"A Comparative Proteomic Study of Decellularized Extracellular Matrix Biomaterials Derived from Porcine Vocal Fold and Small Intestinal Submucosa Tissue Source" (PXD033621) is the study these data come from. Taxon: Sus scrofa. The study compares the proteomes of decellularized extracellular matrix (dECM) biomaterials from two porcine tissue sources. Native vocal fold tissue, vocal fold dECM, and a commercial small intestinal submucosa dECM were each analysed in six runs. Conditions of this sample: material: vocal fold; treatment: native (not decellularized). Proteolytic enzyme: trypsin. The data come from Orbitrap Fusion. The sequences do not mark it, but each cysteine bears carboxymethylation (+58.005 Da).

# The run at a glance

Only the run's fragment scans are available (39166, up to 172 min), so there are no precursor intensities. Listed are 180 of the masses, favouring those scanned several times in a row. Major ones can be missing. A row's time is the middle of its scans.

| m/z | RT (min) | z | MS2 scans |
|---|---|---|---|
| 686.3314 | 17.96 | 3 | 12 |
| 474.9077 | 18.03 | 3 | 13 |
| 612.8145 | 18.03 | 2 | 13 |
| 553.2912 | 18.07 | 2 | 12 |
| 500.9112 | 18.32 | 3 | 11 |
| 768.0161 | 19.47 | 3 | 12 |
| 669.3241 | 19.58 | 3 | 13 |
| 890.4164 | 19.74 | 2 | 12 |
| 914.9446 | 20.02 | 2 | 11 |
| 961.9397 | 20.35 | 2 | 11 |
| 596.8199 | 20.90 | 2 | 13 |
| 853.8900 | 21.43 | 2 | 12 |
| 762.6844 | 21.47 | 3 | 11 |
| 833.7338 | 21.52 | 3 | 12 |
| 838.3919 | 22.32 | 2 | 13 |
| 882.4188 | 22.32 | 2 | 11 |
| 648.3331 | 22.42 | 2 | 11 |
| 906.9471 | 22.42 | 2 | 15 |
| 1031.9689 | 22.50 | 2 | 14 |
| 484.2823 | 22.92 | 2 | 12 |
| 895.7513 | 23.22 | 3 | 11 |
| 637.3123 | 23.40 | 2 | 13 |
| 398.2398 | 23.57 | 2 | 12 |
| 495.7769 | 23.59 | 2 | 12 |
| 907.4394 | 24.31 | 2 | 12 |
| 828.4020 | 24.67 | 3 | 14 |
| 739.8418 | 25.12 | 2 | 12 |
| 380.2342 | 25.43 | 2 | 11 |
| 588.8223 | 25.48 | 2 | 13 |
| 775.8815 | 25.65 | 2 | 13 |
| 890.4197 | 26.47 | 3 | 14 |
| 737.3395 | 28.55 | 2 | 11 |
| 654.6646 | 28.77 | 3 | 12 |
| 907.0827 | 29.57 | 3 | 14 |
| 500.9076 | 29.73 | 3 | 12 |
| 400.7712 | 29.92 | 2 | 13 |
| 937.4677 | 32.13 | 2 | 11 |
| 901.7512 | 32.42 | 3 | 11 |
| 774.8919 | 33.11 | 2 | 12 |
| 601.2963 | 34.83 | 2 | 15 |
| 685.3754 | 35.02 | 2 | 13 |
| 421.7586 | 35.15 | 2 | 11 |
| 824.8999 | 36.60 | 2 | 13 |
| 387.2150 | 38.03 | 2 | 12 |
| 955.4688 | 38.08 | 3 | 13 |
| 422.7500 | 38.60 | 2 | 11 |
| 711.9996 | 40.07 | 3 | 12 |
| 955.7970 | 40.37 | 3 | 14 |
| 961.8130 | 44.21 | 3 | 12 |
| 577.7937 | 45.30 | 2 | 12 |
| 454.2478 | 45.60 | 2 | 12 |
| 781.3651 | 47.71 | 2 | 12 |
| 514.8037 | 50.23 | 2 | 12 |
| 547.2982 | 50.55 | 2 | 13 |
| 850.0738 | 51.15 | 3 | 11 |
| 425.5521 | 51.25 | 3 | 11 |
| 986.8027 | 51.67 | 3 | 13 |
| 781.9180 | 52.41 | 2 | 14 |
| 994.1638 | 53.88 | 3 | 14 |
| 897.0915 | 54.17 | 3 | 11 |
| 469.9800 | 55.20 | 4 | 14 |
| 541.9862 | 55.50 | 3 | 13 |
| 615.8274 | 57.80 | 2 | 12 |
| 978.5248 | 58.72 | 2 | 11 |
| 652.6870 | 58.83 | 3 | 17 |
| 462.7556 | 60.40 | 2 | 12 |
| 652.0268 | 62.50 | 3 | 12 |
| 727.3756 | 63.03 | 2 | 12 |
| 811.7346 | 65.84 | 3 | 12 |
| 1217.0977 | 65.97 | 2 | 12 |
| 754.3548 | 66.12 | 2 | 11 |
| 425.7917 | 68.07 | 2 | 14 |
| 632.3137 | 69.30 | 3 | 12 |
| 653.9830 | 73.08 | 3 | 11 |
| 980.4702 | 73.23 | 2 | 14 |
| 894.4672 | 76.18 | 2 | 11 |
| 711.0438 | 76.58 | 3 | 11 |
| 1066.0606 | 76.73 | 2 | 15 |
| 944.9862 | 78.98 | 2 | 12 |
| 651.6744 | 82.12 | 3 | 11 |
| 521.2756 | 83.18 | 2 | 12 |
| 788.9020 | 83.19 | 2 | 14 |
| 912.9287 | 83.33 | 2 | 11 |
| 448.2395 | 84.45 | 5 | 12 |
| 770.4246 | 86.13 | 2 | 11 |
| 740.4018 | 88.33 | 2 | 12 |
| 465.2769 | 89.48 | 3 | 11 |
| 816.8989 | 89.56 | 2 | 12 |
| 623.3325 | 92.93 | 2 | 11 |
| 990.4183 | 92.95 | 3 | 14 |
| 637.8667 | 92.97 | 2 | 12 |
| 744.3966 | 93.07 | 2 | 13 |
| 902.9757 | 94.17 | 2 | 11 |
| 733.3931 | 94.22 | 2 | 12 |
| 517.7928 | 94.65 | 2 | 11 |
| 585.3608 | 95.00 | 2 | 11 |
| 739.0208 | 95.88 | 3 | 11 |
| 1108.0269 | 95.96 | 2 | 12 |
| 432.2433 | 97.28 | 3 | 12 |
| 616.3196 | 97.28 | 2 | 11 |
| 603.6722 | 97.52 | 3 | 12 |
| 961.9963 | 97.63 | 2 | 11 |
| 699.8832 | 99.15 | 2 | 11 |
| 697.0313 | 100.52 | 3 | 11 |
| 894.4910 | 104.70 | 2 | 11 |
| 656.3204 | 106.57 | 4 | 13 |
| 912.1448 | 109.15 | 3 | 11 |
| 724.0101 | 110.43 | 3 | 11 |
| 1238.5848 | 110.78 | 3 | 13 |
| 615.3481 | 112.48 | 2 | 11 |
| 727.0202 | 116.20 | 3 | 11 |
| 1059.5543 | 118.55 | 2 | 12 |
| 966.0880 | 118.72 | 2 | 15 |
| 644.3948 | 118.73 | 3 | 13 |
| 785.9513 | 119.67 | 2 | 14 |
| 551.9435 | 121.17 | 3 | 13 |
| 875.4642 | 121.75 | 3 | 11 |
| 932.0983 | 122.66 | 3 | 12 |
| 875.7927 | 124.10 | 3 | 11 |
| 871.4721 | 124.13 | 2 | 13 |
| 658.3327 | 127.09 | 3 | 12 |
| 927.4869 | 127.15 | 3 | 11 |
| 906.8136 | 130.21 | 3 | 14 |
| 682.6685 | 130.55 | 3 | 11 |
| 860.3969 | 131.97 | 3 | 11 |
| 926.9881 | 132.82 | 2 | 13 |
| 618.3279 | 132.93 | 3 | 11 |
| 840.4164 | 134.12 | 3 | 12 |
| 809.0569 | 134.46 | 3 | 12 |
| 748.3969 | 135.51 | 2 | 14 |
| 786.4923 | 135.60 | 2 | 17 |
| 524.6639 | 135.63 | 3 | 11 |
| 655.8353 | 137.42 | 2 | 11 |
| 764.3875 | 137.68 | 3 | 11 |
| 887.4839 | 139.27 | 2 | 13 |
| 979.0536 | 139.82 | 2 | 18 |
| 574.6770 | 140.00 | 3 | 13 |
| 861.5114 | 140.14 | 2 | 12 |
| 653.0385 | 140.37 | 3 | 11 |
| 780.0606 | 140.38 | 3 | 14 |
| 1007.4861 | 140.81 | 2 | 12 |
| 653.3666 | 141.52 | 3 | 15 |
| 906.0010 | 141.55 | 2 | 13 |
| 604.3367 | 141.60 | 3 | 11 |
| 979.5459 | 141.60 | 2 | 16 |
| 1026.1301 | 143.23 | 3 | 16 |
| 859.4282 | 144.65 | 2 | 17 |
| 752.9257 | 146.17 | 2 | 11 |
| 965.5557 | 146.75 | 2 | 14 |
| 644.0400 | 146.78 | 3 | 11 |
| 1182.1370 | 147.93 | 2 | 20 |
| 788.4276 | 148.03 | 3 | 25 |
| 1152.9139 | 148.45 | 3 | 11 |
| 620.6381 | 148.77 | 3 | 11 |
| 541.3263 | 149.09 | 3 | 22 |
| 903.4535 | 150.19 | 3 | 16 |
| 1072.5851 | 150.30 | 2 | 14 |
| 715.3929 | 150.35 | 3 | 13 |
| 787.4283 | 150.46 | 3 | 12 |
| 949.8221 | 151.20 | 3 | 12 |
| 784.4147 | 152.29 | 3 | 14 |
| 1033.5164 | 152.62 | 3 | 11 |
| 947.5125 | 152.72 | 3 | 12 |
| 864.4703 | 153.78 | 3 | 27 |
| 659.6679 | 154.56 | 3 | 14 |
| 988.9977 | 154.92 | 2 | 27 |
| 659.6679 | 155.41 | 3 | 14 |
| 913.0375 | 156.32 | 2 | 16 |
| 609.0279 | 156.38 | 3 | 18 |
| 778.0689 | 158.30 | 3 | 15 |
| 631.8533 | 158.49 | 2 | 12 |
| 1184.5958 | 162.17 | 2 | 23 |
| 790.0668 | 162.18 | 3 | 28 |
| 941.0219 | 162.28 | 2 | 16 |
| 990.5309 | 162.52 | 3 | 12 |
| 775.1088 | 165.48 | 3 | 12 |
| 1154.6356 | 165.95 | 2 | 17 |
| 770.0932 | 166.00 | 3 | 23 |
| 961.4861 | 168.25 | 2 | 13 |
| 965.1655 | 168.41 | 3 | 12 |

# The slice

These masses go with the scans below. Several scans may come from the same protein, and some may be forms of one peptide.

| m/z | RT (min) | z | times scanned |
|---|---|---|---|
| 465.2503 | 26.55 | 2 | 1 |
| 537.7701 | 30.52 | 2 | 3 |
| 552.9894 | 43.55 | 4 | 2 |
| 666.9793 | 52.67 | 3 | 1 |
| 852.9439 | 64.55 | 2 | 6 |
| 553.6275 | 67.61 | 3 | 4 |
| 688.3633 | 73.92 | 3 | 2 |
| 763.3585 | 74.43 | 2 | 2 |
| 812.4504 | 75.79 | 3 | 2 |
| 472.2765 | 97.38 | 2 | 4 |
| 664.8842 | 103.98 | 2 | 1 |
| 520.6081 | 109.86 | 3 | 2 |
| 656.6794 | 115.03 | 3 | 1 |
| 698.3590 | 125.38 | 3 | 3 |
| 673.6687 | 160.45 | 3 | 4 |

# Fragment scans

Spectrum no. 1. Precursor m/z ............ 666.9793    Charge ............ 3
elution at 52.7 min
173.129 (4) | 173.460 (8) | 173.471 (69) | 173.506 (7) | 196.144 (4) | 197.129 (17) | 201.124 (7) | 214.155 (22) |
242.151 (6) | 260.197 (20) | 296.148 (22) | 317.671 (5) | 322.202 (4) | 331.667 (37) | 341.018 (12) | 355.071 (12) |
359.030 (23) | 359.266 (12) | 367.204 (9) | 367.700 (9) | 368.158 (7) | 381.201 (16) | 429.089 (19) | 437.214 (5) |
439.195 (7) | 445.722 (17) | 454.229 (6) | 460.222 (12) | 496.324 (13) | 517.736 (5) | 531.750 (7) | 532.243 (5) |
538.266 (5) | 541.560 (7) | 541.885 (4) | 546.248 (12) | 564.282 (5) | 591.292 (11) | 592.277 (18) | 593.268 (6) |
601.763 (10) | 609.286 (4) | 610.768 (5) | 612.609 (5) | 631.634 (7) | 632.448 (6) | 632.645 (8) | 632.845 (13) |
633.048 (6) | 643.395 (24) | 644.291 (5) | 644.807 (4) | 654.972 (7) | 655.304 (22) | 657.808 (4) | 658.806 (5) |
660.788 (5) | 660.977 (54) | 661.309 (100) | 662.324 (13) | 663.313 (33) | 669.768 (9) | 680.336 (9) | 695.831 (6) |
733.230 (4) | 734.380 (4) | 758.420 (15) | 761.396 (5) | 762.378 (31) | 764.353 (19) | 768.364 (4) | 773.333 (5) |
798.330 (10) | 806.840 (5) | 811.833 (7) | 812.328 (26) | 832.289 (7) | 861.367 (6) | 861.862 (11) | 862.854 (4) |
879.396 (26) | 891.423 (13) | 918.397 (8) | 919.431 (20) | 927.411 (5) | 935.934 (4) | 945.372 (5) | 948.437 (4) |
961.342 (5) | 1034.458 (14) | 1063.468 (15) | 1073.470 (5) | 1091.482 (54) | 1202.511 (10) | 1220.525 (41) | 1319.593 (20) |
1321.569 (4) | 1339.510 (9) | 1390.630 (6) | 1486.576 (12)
Annotated peaks: {"214.16": "a2", "242.15": "b2", "260.20": "y2", "296.15": "b5-H2O^2+", "322.20": "y5^2+", "331.67": "b6-H2O^2+", "359.27": "y3", "368.16": "internal-TEH", "381.20": "b7-H2O^2+", "437.21": "internal-EHAV", "439.20": "internal-TEHA", "445.72": "b8-H2O^2+", "454.23": "b4-H2O", "460.22": "y7^2+", "496.32": "y4", "517.74": "y8^2+", "531.75": "b10-H2O^2+", "532.24": "b10-NH3^2+", "546.25": "y9^2+", "591.29": "b5-H2O", "592.28": "b5-NH3", "601.76": "y10-H2O^2+", "610.77": "y10^2+", "643.40": "y5", "660.98": "parent-H2O^3+", "661.31": "parent-NH3^3+", "662.32": "b6-H2O", "663.31": "b6-NH3", "669.77": "b12-H2O^2+", "680.34": "b6", "758.42": "y6", "761.40": "b7-H2O", "762.38": "b7-NH3", "764.35": "y13^2+", "811.83": "b14-H2O^2+", "812.33": "b14-NH3^2+", "861.37": "b15-H2O^2+", "861.86": "b15-NH3^2+", "879.40": "y15^2+", "891.42": "b8-NH3", "918.40": "b16-NH3^2+", "919.43": "y7", "935.93": "y16^2+", "948.44": "b9-NH3", "1034.46": "y8", "1063.47": "b10-NH3", "1073.47": "y9-H2O", "1091.48": "y9", "1202.51": "y10-H2O", "1220.53": "y10", "1319.59": "y11", "1339.51": "b12-NH3", "1390.63": "y12", "1486.58": "b13-NH3"}
Candidates:
1. QLTEHAVEGDCDFHVLK: 0.99
From: Alpha-2-HS-glycoprotein (AHSG, P29700)

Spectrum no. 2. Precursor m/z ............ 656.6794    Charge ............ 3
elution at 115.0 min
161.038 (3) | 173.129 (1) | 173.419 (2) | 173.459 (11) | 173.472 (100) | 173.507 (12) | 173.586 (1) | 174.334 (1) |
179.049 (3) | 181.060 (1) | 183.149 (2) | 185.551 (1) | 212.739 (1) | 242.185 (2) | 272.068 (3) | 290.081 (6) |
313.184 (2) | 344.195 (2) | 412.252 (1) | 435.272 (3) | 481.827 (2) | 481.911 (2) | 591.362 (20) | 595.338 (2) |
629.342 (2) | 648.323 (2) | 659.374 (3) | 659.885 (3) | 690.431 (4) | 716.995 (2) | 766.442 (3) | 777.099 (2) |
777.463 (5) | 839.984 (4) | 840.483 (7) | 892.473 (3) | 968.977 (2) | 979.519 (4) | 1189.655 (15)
Annotated peaks: {"272.07": "b2-H2O", "290.08": "b2", "435.27": "y3", "591.36": "y5", "595.34": "y11^2+", "659.37": "y12^2+", "690.43": "y6", "766.44": "y14^2+", "777.46": "y7", "839.98": "y15^2+", "840.48": "y15^2+ 13C", "892.47": "y8", "979.52": "y9", "1189.66": "y11"}
Candidates:
1. CQFTLKPISDSVGVFLR: 0.99
From: Calcium uniporter protein (MCU, A0A8D1U641)

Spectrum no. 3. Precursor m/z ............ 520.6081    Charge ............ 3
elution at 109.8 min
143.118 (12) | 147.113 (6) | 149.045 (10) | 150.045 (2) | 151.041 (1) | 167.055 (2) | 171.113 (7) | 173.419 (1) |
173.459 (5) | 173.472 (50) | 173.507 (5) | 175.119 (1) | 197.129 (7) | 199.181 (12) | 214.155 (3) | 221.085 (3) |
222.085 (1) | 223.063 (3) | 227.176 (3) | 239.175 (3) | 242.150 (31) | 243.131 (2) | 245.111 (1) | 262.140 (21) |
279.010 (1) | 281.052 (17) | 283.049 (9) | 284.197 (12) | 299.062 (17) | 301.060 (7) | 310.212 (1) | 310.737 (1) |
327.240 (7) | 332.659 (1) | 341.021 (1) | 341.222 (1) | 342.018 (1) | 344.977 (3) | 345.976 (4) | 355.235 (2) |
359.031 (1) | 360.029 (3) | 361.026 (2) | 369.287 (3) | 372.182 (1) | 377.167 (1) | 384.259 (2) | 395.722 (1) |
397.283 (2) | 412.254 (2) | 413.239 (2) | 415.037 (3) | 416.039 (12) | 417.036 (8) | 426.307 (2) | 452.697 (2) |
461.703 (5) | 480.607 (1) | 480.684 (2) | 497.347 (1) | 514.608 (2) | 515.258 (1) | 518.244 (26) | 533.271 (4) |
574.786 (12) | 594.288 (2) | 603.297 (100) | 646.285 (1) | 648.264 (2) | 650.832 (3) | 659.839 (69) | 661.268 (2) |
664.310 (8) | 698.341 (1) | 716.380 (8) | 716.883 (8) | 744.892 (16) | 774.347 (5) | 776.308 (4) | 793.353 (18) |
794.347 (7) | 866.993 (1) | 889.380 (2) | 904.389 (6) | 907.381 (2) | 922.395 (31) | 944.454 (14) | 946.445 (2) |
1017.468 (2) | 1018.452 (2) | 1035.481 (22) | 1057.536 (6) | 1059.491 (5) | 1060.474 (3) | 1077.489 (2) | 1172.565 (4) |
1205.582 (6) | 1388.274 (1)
Annotated peaks: {"143.12": "internal-GL-CO", "147.11": "y1", "171.11": "internal-GL", "199.18": "internal-LL-CO", "214.16": "a3", "227.18": "internal-LL", "242.15": "b3", "245.11": "y2-NH3", "262.14": "y2", "284.20": "internal-GLL", "327.24": "a4", "332.66": "y5^2+", "341.22": "internal-GLLG", "355.24": "b4", "377.17": "y3", "384.26": "a5", "397.28": "internal-LLGL", "412.25": "b5", "413.24": "internal-GLLE", "452.70": "y7-H2O^2+", "461.70": "y7^2+", "514.61": "parent-H2O^3+", "515.26": "y4-H2O", "518.24": "y8^2+", "533.27": "y4", "574.79": "y9^2+", "594.29": "y10-H2O^2+", "603.30": "y10^2+", "650.83": "y11-H2O^2+", "659.84": "y11^2+", "664.31": "y5", "716.38": "y12^2+", "716.88": "y12^2+ 13C", "744.89": "y13^2+", "793.35": "y6", "904.39": "y7-H2O", "922.40": "y7", "1017.47": "y8-H2O", "1018.45": "y8-NH3", "1035.48": "y8", "1205.58": "y10"}
Candidates:
1. AGLLGLLEEMRDDK: 0.99
From: Myosin-2 (MYH2, Q9TV63)

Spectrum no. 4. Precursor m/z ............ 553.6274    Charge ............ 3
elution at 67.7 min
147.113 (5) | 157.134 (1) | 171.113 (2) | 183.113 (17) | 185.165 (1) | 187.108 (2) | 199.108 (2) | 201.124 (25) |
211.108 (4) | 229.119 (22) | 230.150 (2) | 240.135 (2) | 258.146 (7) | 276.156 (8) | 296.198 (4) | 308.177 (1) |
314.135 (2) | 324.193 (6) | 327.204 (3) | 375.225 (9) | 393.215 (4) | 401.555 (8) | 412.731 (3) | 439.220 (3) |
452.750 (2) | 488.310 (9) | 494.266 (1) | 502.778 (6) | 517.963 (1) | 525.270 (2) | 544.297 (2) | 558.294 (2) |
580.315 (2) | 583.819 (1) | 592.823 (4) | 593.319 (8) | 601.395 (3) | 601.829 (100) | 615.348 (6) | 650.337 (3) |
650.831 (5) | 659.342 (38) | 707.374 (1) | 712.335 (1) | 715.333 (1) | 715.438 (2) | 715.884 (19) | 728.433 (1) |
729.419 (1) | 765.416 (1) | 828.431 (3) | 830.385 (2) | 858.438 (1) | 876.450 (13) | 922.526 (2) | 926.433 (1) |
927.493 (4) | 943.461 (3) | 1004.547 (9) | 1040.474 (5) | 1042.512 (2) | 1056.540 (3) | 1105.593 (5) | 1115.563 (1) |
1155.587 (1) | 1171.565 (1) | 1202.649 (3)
Annotated peaks: {"147.11": "y1", "171.11": "internal-PT-CO", "199.11": "internal-PT", "201.12": "a2", "211.11": "b2-H2O", "229.12": "b2", "230.15": "internal-TK", "258.15": "y2-H2O", "276.16": "y2", "314.14": "internal-DPT", "324.19": "b3-H2O", "327.20": "internal-PTK", "375.23": "y3", "439.22": "b4-H2O", "488.31": "y4", "494.27": "y8-NH3^2+", "502.78": "y8^2+", "544.30": "y9-H2O^2+", "592.82": "y10-H2O^2+", "593.32": "y10-NH3^2+", "601.40": "y5", "601.83": "y10^2+", "650.34": "y11-H2O^2+", "650.83": "y11-NH3^2+", "659.34": "y11^2+", "707.37": "y12-NH3^2+", "715.44": "y6", "715.88": "y12^2+", "765.42": "y13^2+", "858.44": "y7-H2O", "876.45": "y7", "926.43": "b8-H2O", "1004.55": "y8", "1040.47": "b9-H2O", "1105.59": "y9", "1171.57": "b10", "1202.65": "y10"}
Candidates:
1. EVIDPTKCNLLVEK: 0.99
From: a variant or close relative of Alpha-2-HS-glycoprotein (AHSG, P29700)

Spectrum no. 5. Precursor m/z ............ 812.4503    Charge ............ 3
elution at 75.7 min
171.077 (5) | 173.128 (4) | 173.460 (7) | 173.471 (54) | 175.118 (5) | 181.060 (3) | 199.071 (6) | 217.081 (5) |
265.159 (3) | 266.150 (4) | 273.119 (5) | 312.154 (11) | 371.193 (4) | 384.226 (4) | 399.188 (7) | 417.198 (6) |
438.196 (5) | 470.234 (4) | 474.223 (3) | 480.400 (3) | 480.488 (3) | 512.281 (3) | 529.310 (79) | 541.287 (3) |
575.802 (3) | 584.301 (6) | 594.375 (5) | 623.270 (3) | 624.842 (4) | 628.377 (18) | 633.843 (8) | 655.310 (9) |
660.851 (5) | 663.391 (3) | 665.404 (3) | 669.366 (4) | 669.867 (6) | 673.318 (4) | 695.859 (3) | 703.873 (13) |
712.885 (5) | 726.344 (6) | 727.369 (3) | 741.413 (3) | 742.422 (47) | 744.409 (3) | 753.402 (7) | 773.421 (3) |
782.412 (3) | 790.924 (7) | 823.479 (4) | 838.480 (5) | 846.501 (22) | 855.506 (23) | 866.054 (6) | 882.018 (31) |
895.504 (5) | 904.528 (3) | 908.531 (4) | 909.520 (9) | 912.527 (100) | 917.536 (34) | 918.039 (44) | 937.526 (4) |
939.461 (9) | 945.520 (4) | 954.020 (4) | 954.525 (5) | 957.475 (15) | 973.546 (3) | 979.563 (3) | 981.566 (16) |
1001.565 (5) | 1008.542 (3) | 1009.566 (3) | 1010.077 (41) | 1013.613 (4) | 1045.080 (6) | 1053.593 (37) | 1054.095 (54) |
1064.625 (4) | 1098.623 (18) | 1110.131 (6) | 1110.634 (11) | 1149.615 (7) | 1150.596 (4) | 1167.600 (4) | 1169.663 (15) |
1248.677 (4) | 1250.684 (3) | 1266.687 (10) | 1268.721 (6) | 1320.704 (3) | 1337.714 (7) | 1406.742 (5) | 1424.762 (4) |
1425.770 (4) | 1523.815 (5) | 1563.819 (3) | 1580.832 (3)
Annotated peaks: {"175.12": "y1", "199.07": "b2-H2O", "217.08": "b2", "265.16": "y5^2+", "273.12": "internal-SGQ", "312.15": "b3-H2O", "384.23": "internal-VGLN", "399.19": "b4-H2O", "417.20": "b4", "470.23": "b10-H2O^2+", "474.22": "b5", "512.28": "y5-NH3", "529.31": "y5", "575.80": "b12-NH3^2+", "624.84": "b13-H2O^2+", "628.38": "y6", "633.84": "b13^2+", "655.31": "b7-H2O", "660.85": "b14-NH3^2+", "669.37": "b14^2+", "669.87": "b14^2+ 13C", "673.32": "b7", "703.87": "b15-H2O^2+", "712.89": "b15^2+", "726.34": "b8-H2O", "742.42": "y7", "753.40": "b16-H2O^2+", "782.41": "b17-NH3^2+", "790.92": "b17^2+", "838.48": "y8-NH3", "846.50": "y17^2+", "855.51": "y8", "882.02": "y18^2+", "895.50": "y9-NH3", "908.53": "y19-H2O^2+", "912.53": "y9", "917.54": "y19^2+", "918.04": "y19^2+ 13C", "939.46": "b10-H2O", "945.52": "b20-NH3^2+", "954.02": "b20^2+", "954.53": "b20^2+ 13C", "957.48": "b10", "981.57": "y20^2+", "1001.57": "y21-NH3^2+", "1010.08": "y21^2+", "1045.08": "y22-NH3^2+", "1053.59": "y22^2+", "1054.10": "y22^2+ 13C", "1098.62": "y11", "1110.13": "y23^2+", "1110.63": "y23^2+ 13C", "1149.62": "b12-H2O", "1150.60": "b12-NH3", "1167.60": "b12", "1169.66": "y12", "1248.68": "b13-H2O", "1266.69": "b13", "1268.72": "y13", "1320.70": "b14-NH3", "1337.71": "b14", "1406.74": "b15-H2O", "1424.76": "b15", "1425.77": "b15 13C", "1523.82": "b16", "1563.82": "b17-NH3", "1580.83": "b17"}
Candidates:
1. ESLSGQAAGRPLVASVGLNVPASVR: 0.99
From: Ubiquinol-cytochrome c reductase, Rieske iron-sulfur polypeptide 1 (UQCRFS1, F1RNZ1)

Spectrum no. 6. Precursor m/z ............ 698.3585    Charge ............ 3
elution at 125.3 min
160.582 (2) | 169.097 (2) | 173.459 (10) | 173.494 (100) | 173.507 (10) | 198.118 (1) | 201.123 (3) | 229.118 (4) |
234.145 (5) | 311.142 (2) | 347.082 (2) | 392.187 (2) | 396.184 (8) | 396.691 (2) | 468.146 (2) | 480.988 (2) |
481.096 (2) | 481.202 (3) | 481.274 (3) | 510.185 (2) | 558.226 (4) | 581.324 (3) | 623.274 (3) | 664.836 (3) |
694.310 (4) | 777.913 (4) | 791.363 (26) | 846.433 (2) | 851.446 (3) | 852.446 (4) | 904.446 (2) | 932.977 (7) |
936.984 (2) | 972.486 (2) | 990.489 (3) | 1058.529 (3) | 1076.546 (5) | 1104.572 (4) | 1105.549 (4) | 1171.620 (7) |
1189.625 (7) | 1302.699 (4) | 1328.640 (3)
Annotated peaks: {"169.10": "internal-PA", "201.12": "a2", "229.12": "b2", "234.15": "y2", "392.19": "b3", "396.18": "y7^2+", "510.19": "y4", "558.23": "internal-PALCD", "623.27": "y5", "664.84": "y12^2+", "694.31": "y6", "777.91": "y14^2+", "791.36": "y7", "851.45": "y15^2+", "852.45": "b7", "904.45": "y8", "932.98": "y16^2+", "990.49": "y17^2+", "1058.53": "b9-H2O", "1076.55": "b9", "1104.57": "y10", "1171.62": "b10-H2O", "1189.63": "b10", "1302.70": "b11", "1328.64": "y12"}
Candidates:
1. LDYFLLSHSLLPALCDSK: 0.99
From: DNA-(apurinic or apyrimidinic site) endonuclease (APEX1, A0A8D0T387)

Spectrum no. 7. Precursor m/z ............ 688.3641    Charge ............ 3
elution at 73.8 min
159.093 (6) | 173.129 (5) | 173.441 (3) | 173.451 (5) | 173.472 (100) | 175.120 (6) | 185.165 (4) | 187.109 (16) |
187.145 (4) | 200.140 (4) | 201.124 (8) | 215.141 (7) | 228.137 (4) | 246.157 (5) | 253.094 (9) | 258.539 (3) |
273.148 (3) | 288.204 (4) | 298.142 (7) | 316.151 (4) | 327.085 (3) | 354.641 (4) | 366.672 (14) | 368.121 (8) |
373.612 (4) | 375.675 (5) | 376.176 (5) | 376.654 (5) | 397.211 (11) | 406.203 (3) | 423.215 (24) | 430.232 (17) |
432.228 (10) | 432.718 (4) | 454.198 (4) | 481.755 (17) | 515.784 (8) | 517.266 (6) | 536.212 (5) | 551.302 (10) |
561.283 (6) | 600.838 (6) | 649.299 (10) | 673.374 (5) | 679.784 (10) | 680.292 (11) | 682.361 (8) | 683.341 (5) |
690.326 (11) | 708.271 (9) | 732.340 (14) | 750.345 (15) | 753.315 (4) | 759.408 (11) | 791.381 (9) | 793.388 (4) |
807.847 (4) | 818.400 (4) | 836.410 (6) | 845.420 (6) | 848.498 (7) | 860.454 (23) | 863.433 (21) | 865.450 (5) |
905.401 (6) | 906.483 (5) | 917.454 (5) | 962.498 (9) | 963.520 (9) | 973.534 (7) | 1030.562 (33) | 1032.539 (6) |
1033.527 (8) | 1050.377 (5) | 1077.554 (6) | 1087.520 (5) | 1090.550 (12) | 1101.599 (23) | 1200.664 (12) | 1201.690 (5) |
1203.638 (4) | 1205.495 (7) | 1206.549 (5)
Annotated peaks: {"187.15": "internal-LT-CO", "215.14": "internal-LT", "228.14": "internal-VAG", "253.09": "b2", "316.15": "y3-NH3", "366.67": "b7-H2O^2+", "368.12": "b3", "375.68": "b7^2+", "397.21": "internal-DPAL", "423.22": "b8-H2O^2+", "430.23": "y4", "481.76": "b9^2+", "515.78": "y10^2+", "517.27": "b10^2+", "536.21": "b5", "551.30": "y11^2+", "600.84": "y12^2+", "649.30": "b6", "682.36": "parent-H2O^3+", "732.34": "b7-H2O", "750.35": "b7", "759.41": "y7", "845.42": "b8-H2O", "848.50": "y17^2+", "860.45": "y8", "863.43": "b8", "962.50": "b9", "963.52": "y19^2+", "973.53": "y9", "1030.56": "y10", "1033.53": "b10", "1090.55": "b11", "1101.60": "y11", "1200.66": "y12", "1203.64": "b12"}
Candidates:
1. HDDPALTLVAGLTSNKPADK: 0.99
From: Pyridoxal-dependent decarboxylase domain-containing protein 1 (A0A8D1W975)

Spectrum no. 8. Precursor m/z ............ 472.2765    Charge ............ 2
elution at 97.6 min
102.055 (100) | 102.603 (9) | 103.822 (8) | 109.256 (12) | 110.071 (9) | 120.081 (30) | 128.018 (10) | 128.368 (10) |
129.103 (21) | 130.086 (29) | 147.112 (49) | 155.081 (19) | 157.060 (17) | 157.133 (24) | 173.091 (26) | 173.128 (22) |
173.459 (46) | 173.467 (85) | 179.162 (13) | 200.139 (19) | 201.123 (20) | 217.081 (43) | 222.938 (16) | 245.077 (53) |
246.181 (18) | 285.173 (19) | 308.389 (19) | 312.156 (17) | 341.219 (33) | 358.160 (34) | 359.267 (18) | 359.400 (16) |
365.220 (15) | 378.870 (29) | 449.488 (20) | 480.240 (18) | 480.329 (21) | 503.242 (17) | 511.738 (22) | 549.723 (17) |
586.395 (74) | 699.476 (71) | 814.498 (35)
Annotated peaks: {"102.06": "a1", "217.08": "a2", "245.08": "b2", "358.16": "b3", "586.40": "y4", "699.48": "y5", "814.50": "y6"}
Candidates:
1. EN[Deamidated]IRVRR: 0.35
2. EN[Deamidated]LRVRR: 0.35
Leucine and isoleucine cannot be told apart here.
From: Unconventional myosin-Ic (MYO1C, A0A8D0UZV8), if the peptide is right

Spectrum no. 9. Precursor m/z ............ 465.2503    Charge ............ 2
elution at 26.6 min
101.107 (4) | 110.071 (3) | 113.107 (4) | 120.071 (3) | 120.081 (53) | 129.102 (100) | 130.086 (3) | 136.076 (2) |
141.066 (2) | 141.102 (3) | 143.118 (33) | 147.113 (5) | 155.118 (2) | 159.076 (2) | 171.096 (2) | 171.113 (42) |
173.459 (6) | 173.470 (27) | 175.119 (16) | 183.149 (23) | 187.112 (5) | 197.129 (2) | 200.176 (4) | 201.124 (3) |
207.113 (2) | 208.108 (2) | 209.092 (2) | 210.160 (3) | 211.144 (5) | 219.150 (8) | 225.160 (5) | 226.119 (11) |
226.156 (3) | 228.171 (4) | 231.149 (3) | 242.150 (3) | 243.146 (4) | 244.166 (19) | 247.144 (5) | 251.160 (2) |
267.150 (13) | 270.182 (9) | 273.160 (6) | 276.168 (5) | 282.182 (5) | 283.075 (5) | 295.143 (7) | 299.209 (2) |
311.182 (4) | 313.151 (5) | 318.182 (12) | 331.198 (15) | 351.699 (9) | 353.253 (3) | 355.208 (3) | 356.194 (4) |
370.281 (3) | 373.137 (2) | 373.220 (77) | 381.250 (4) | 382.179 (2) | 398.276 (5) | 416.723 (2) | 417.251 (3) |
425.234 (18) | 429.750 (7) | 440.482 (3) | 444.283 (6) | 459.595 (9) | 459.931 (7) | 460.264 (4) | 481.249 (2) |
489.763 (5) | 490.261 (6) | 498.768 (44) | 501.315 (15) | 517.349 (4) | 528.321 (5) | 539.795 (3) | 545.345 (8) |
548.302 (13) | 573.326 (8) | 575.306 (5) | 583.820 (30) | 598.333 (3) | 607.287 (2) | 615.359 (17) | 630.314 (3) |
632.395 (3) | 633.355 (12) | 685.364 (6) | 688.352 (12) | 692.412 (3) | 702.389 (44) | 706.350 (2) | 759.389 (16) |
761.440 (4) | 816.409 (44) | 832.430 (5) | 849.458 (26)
Annotated peaks: {"101.11": "imm. K", "129.10": "y1-H2O", "130.09": "y1-NH3", "143.12": "a2", "147.11": "y1", "171.11": "b2", "226.16": "y2-H2O", "242.15": "b3", "244.17": "y2", "331.20": "y3", "444.28": "y4", "573.33": "y5", "688.35": "y6", "759.39": "y7", "816.41": "y8"}
Candidates:
1. LGADEISPK: 0.99
From: Unconventional myosin-Ic (MYO1C, A0A8D0UZV8)
Further peaks fit a co-eluting peptide: KVAVFFSNKPTR [z=3] - y1 175.12, b2 228.17, y2 276.17, b3 299.21, y3 373.22, b4 398.28, y4 501.32, b5 545.35, y5 615.36, b6 692.41, y6 702.39, y7 849.46

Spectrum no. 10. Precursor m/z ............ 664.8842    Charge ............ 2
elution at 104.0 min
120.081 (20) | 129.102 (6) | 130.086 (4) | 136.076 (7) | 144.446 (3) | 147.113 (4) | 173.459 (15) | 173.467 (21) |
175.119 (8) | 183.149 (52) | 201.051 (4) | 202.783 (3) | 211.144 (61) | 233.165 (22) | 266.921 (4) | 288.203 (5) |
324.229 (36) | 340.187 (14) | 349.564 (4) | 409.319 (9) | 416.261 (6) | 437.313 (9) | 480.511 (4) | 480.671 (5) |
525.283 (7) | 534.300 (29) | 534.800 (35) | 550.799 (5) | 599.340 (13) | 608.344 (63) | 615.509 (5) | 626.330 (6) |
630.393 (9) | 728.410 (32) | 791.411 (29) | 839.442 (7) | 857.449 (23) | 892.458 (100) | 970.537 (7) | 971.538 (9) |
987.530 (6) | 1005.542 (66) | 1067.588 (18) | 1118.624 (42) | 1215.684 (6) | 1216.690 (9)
Annotated peaks: {"175.12": "y1", "183.15": "a2", "211.14": "b2", "288.20": "y2", "324.23": "b3", "409.32": "a4", "416.26": "y3", "437.31": "b4", "599.34": "y10-H2O^2+", "608.34": "y10^2+", "630.39": "y5", "791.41": "y6", "892.46": "y7", "987.53": "y8-H2O", "1005.54": "y8", "1118.62": "y9", "1215.68": "y10", "1216.69": "y10 13C"}
Candidates:
1. LPLLTCTLQLR: 0.99
From: Pyridoxal-dependent decarboxylase domain-containing protein 1 (A0A8D1W975)

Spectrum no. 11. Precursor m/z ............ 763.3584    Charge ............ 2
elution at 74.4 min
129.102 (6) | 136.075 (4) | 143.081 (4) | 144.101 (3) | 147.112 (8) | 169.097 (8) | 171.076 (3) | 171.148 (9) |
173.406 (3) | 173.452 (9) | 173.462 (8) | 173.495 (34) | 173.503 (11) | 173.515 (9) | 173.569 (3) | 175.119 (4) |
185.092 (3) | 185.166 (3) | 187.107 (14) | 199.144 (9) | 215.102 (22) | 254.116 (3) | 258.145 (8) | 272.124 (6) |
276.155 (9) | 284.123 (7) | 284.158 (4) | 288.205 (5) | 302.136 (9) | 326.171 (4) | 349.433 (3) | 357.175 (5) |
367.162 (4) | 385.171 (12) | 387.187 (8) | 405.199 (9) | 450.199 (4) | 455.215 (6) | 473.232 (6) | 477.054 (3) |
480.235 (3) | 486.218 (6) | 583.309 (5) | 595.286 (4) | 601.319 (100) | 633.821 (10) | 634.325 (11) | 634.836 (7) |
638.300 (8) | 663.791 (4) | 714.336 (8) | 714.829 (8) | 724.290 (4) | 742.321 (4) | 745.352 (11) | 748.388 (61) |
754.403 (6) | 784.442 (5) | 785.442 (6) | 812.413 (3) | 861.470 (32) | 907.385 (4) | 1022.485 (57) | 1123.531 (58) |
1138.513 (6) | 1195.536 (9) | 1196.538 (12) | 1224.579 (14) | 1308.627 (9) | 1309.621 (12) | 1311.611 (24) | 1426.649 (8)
Annotated peaks: {"129.10": "y1-H2O", "147.11": "y1", "187.11": "a2", "215.10": "b2", "258.15": "y2-H2O", "276.16": "y2", "284.12": "b3-H2O", "302.14": "b3", "326.17": "internal-PVE", "385.17": "b4-H2O", "387.19": "y3-H2O", "405.20": "y3", "455.22": "internal-PVEE", "486.22": "b5-H2O", "583.31": "y5-H2O", "601.32": "y5", "748.39": "y6", "861.47": "y7", "907.39": "b8-H2O", "1022.49": "y8", "1123.53": "y9", "1224.58": "y10", "1311.61": "y11", "1426.65": "y12"}
Candidates:
1. VDSTTCLFPVEEK: 0.99
From: Glutamine--fructose-6-phosphate aminotransferase [isomerizing] 1 (GFPT1, A0A8D0SAU1)

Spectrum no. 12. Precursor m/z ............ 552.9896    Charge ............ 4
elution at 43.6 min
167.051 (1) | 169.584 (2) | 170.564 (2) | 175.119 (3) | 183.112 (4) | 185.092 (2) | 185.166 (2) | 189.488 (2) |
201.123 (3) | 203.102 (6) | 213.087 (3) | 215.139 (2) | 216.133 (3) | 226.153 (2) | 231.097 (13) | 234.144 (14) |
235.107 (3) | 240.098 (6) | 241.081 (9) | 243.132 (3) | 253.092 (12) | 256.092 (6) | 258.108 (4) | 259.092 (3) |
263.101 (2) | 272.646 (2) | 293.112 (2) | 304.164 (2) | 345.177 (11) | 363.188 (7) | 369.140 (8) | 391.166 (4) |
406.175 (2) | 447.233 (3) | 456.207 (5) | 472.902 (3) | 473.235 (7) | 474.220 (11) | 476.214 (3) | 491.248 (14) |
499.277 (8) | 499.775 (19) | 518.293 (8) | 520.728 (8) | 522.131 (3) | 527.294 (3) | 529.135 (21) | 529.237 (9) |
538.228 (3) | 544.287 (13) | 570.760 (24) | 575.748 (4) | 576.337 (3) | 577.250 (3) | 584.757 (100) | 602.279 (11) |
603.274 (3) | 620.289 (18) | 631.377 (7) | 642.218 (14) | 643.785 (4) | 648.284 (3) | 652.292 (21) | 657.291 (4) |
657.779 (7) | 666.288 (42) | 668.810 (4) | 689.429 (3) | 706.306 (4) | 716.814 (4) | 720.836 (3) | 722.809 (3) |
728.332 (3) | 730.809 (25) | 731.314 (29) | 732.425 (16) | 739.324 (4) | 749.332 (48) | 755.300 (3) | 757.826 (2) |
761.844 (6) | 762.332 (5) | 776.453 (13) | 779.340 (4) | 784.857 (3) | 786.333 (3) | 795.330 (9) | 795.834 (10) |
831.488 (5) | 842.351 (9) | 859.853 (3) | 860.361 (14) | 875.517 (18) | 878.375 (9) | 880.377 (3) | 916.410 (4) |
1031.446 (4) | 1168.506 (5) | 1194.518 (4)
Annotated peaks: {"216.13": "y2-H2O", "231.10": "internal-EE-CO", "234.14": "y2", "240.10": "internal-EQ-H2O", "241.08": "internal-EE-H2O", "253.09": "b2", "258.11": "internal-EQ", "259.09": "internal-EE", "293.11": "internal-YE", "345.18": "y3-H2O", "363.19": "y3", "456.21": "b7^2+", "473.24": "y4-H2O", "474.22": "y4-NH3", "491.25": "y4", "520.73": "b8^2+", "527.29": "internal-LREQ", "529.14": "b4", "575.75": "b9-H2O^2+", "584.76": "b9^2+", "602.28": "y5-H2O", "620.29": "y5", "642.22": "b5", "657.78": "b10-NH3^2+", "666.29": "b10^2+", "730.81": "b11^2+", "731.31": "y6-H2O", "749.33": "y6", "755.30": "b6", "786.33": "b12-H2O^2+", "795.33": "b12^2+", "795.83": "b12^2+ 13C", "859.85": "b13^2+", "860.36": "y7-H2O", "878.38": "y7", "1168.51": "b9"}
Candidates:
1. HDCDLLREQYEEEQESK: 0.99
From: Myosin-2 (MYH2, Q9TV63)
Further peaks fit a co-eluting peptide: GSEVTITIER [z=2] - y1 175.12, y2 304.16, y4 518.29, y5 631.38, y6 732.43, y7 831.49

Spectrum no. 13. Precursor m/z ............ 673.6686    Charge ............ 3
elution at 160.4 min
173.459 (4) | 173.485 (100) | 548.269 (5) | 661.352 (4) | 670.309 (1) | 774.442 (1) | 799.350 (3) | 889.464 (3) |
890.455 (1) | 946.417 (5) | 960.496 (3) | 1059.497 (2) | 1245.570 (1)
Annotated peaks: {"548.27": "y5", "661.35": "y6", "670.31": "b6", "774.44": "y7", "799.35": "b7", "889.46": "y8", "946.42": "b8", "960.50": "y9", "1059.50": "b9", "1245.57": "b11"}
Candidates:
1. DPSQELEFIADILSQDAK: 0.90
From: Protein farnesyltransferase/geranylgeranyltransferase type-1 subunit alpha (A0A8D0NRX8)

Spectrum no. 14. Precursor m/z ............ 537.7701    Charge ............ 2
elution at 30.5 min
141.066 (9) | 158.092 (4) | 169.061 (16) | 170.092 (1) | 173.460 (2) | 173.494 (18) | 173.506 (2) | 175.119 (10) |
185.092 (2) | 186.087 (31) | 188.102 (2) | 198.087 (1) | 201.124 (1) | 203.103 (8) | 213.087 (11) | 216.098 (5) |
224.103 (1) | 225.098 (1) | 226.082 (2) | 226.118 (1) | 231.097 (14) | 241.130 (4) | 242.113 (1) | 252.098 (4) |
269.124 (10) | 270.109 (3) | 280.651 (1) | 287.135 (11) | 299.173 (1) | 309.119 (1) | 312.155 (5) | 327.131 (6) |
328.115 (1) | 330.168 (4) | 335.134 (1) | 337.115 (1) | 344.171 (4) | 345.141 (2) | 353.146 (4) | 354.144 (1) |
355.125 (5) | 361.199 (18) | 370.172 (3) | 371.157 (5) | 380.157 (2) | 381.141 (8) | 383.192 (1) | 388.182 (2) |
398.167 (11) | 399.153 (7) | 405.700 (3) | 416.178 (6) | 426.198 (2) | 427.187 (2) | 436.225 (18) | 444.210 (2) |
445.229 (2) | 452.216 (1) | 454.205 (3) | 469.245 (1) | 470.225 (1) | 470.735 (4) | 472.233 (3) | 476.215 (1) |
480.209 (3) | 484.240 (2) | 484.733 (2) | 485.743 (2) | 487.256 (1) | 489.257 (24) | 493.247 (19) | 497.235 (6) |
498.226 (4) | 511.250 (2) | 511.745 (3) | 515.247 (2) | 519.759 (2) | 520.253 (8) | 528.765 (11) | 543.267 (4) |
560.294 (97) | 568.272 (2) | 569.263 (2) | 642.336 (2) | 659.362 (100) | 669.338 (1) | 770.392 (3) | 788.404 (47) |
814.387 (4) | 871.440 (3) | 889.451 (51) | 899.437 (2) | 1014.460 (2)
Annotated peaks: {"158.09": "a2", "169.06": "b2-NH3", "175.12": "y1", "186.09": "b2", "188.10": "internal-NT-CO", "198.09": "internal-NT-H2O", "203.10": "internal-TE-CO", "213.09": "internal-TE-H2O", "216.10": "internal-NT", "231.10": "internal-TE", "269.12": "b3-H2O", "270.11": "b3-NH3", "280.65": "y4^2+", "287.14": "b3", "299.17": "internal-VAQ", "312.16": "internal-TEV-H2O", "327.13": "internal-NTE-H2O", "330.17": "internal-TEV", "344.17": "y2-NH3", "345.14": "internal-NTE", "361.20": "y2", "388.18": "a4", "398.17": "b4-H2O", "399.15": "b4-NH3", "416.18": "b4", "436.23": "y7-H2O^2+", "444.21": "internal-NTEV", "445.23": "y7^2+", "472.23": "y3-NH3", "489.26": "y3", "493.25": "y8-H2O^2+", "497.24": "b5-H2O", "515.25": "b5", "528.77": "parent-H2O^2+", "543.27": "y4-NH3", "560.29": "y4", "568.27": "b6-H2O", "642.34": "y5-NH3", "659.36": "y5", "770.39": "y6-H2O", "788.40": "y6", "871.44": "y7-H2O", "889.45": "y7"}
Candidates:
1. ANTEVAQWR: 0.99
From: Myosin-2 (MYH2, Q9TV63)

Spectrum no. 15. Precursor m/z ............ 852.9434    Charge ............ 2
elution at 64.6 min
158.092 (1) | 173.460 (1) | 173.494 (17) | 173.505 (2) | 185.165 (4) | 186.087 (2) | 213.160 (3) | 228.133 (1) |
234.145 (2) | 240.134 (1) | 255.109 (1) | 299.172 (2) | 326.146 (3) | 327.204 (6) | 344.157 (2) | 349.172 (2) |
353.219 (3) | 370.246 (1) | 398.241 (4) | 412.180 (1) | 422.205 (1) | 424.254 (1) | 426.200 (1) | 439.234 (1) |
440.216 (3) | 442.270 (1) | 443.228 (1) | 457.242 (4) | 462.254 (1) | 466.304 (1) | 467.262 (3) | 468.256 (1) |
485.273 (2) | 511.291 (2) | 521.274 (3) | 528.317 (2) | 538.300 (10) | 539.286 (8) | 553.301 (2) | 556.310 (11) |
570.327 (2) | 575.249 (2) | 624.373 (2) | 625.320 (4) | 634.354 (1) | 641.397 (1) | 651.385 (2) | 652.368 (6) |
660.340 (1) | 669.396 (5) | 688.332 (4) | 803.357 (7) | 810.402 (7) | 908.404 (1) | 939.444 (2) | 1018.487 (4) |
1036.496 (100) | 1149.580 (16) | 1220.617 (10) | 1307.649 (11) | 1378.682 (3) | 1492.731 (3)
Annotated peaks: {"158.09": "internal-NA-CO", "185.17": "a2", "186.09": "internal-NA", "213.16": "b2", "228.13": "internal-LN", "234.15": "y2", "299.17": "internal-LNA", "327.20": "b3", "344.16": "internal-NASA", "349.17": "y3", "370.25": "a4", "398.24": "b4", "412.18": "internal-PEGQ", "462.25": "y4", "467.26": "b5-H2O", "485.27": "b5", "528.32": "a6", "538.30": "b6-H2O", "539.29": "b6-NH3", "556.31": "b6", "575.25": "internal-PEGQY", "625.32": "y5", "641.40": "a7", "651.39": "b7-H2O", "652.37": "b7-NH3", "669.40": "b7", "688.33": "internal-PEGQYI", "810.40": "y7", "939.44": "y8", "1018.49": "y9-H2O", "1036.50": "y9", "1149.58": "y10", "1220.62": "y11", "1307.65": "y12", "1378.68": "y13", "1492.73": "y14"}
Candidates:
1. VLNASAIPEGQYIDSK: 0.99
From: Myosin-2 (MYH2, Q9TV63)

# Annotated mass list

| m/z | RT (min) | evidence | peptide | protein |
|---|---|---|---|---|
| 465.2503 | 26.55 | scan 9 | LGADEISPK | MYO1C |
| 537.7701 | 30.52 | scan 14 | ANTEVAQWR | MYH2 |
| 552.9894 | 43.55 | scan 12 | HDCDLLREQYEEEQESK | MYH2 |
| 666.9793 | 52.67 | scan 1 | QLTEHAVEGDCDFHVLK | AHSG |
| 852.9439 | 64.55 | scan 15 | VLNASAIPEGQYIDSK | MYH2 |
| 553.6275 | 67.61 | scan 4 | EVIDPTKCNLLVEK | a variant or close relative of AHSG |
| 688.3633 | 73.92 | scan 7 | HDDPALTLVAGLTSNKPADK | Pyridoxal-dependent decarboxylase domain-containing protein 1 (A0A8D1W975) |
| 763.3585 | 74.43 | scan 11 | VDSTTCLFPVEEK | GFPT1 |
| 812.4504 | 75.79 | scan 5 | ESLSGQAAGRPLVASVGLNVPASVR | UQCRFS1 |
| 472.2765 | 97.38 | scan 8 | EN[Deamidated]IRVRR (only a guess) | MYO1C, if the peptide is right |
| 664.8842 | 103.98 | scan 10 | LPLLTCTLQLR | Pyridoxal-dependent decarboxylase domain-containing protein 1 (A0A8D1W975) |
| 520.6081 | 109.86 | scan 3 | AGLLGLLEEMRDDK | MYH2 |
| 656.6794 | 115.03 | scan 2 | CQFTLKPISDSVGVFLR | MCU |
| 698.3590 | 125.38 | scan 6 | LDYFLLSHSLLPALCDSK | APEX1 |
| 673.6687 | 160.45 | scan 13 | DPSQELEFIADILSQDAK | Protein farnesyltransferase/geranylgeranyltransferase type-1 subunit alpha (A0A8D0NRX8) |

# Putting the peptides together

- Scans 1 and 4: 2 peptides of Alpha-2-HS-glycoprotein (AHSG, P29700) or of its close relatives.
- Scans 3, 12, 14 and 15: 4 peptides of Myosin-2 (MYH2, Q9TV63). These scans cover residues 728-743, 771-784, 1342-1358 and 1368-1376 of its 1939 residues.
- Scans 7 and 10: 2 peptides of Pyridoxal-dependent decarboxylase domain-containing protein 1 (A0A8D1W975). These scans cover residues 394-413 and 564-574 of its 864 residues.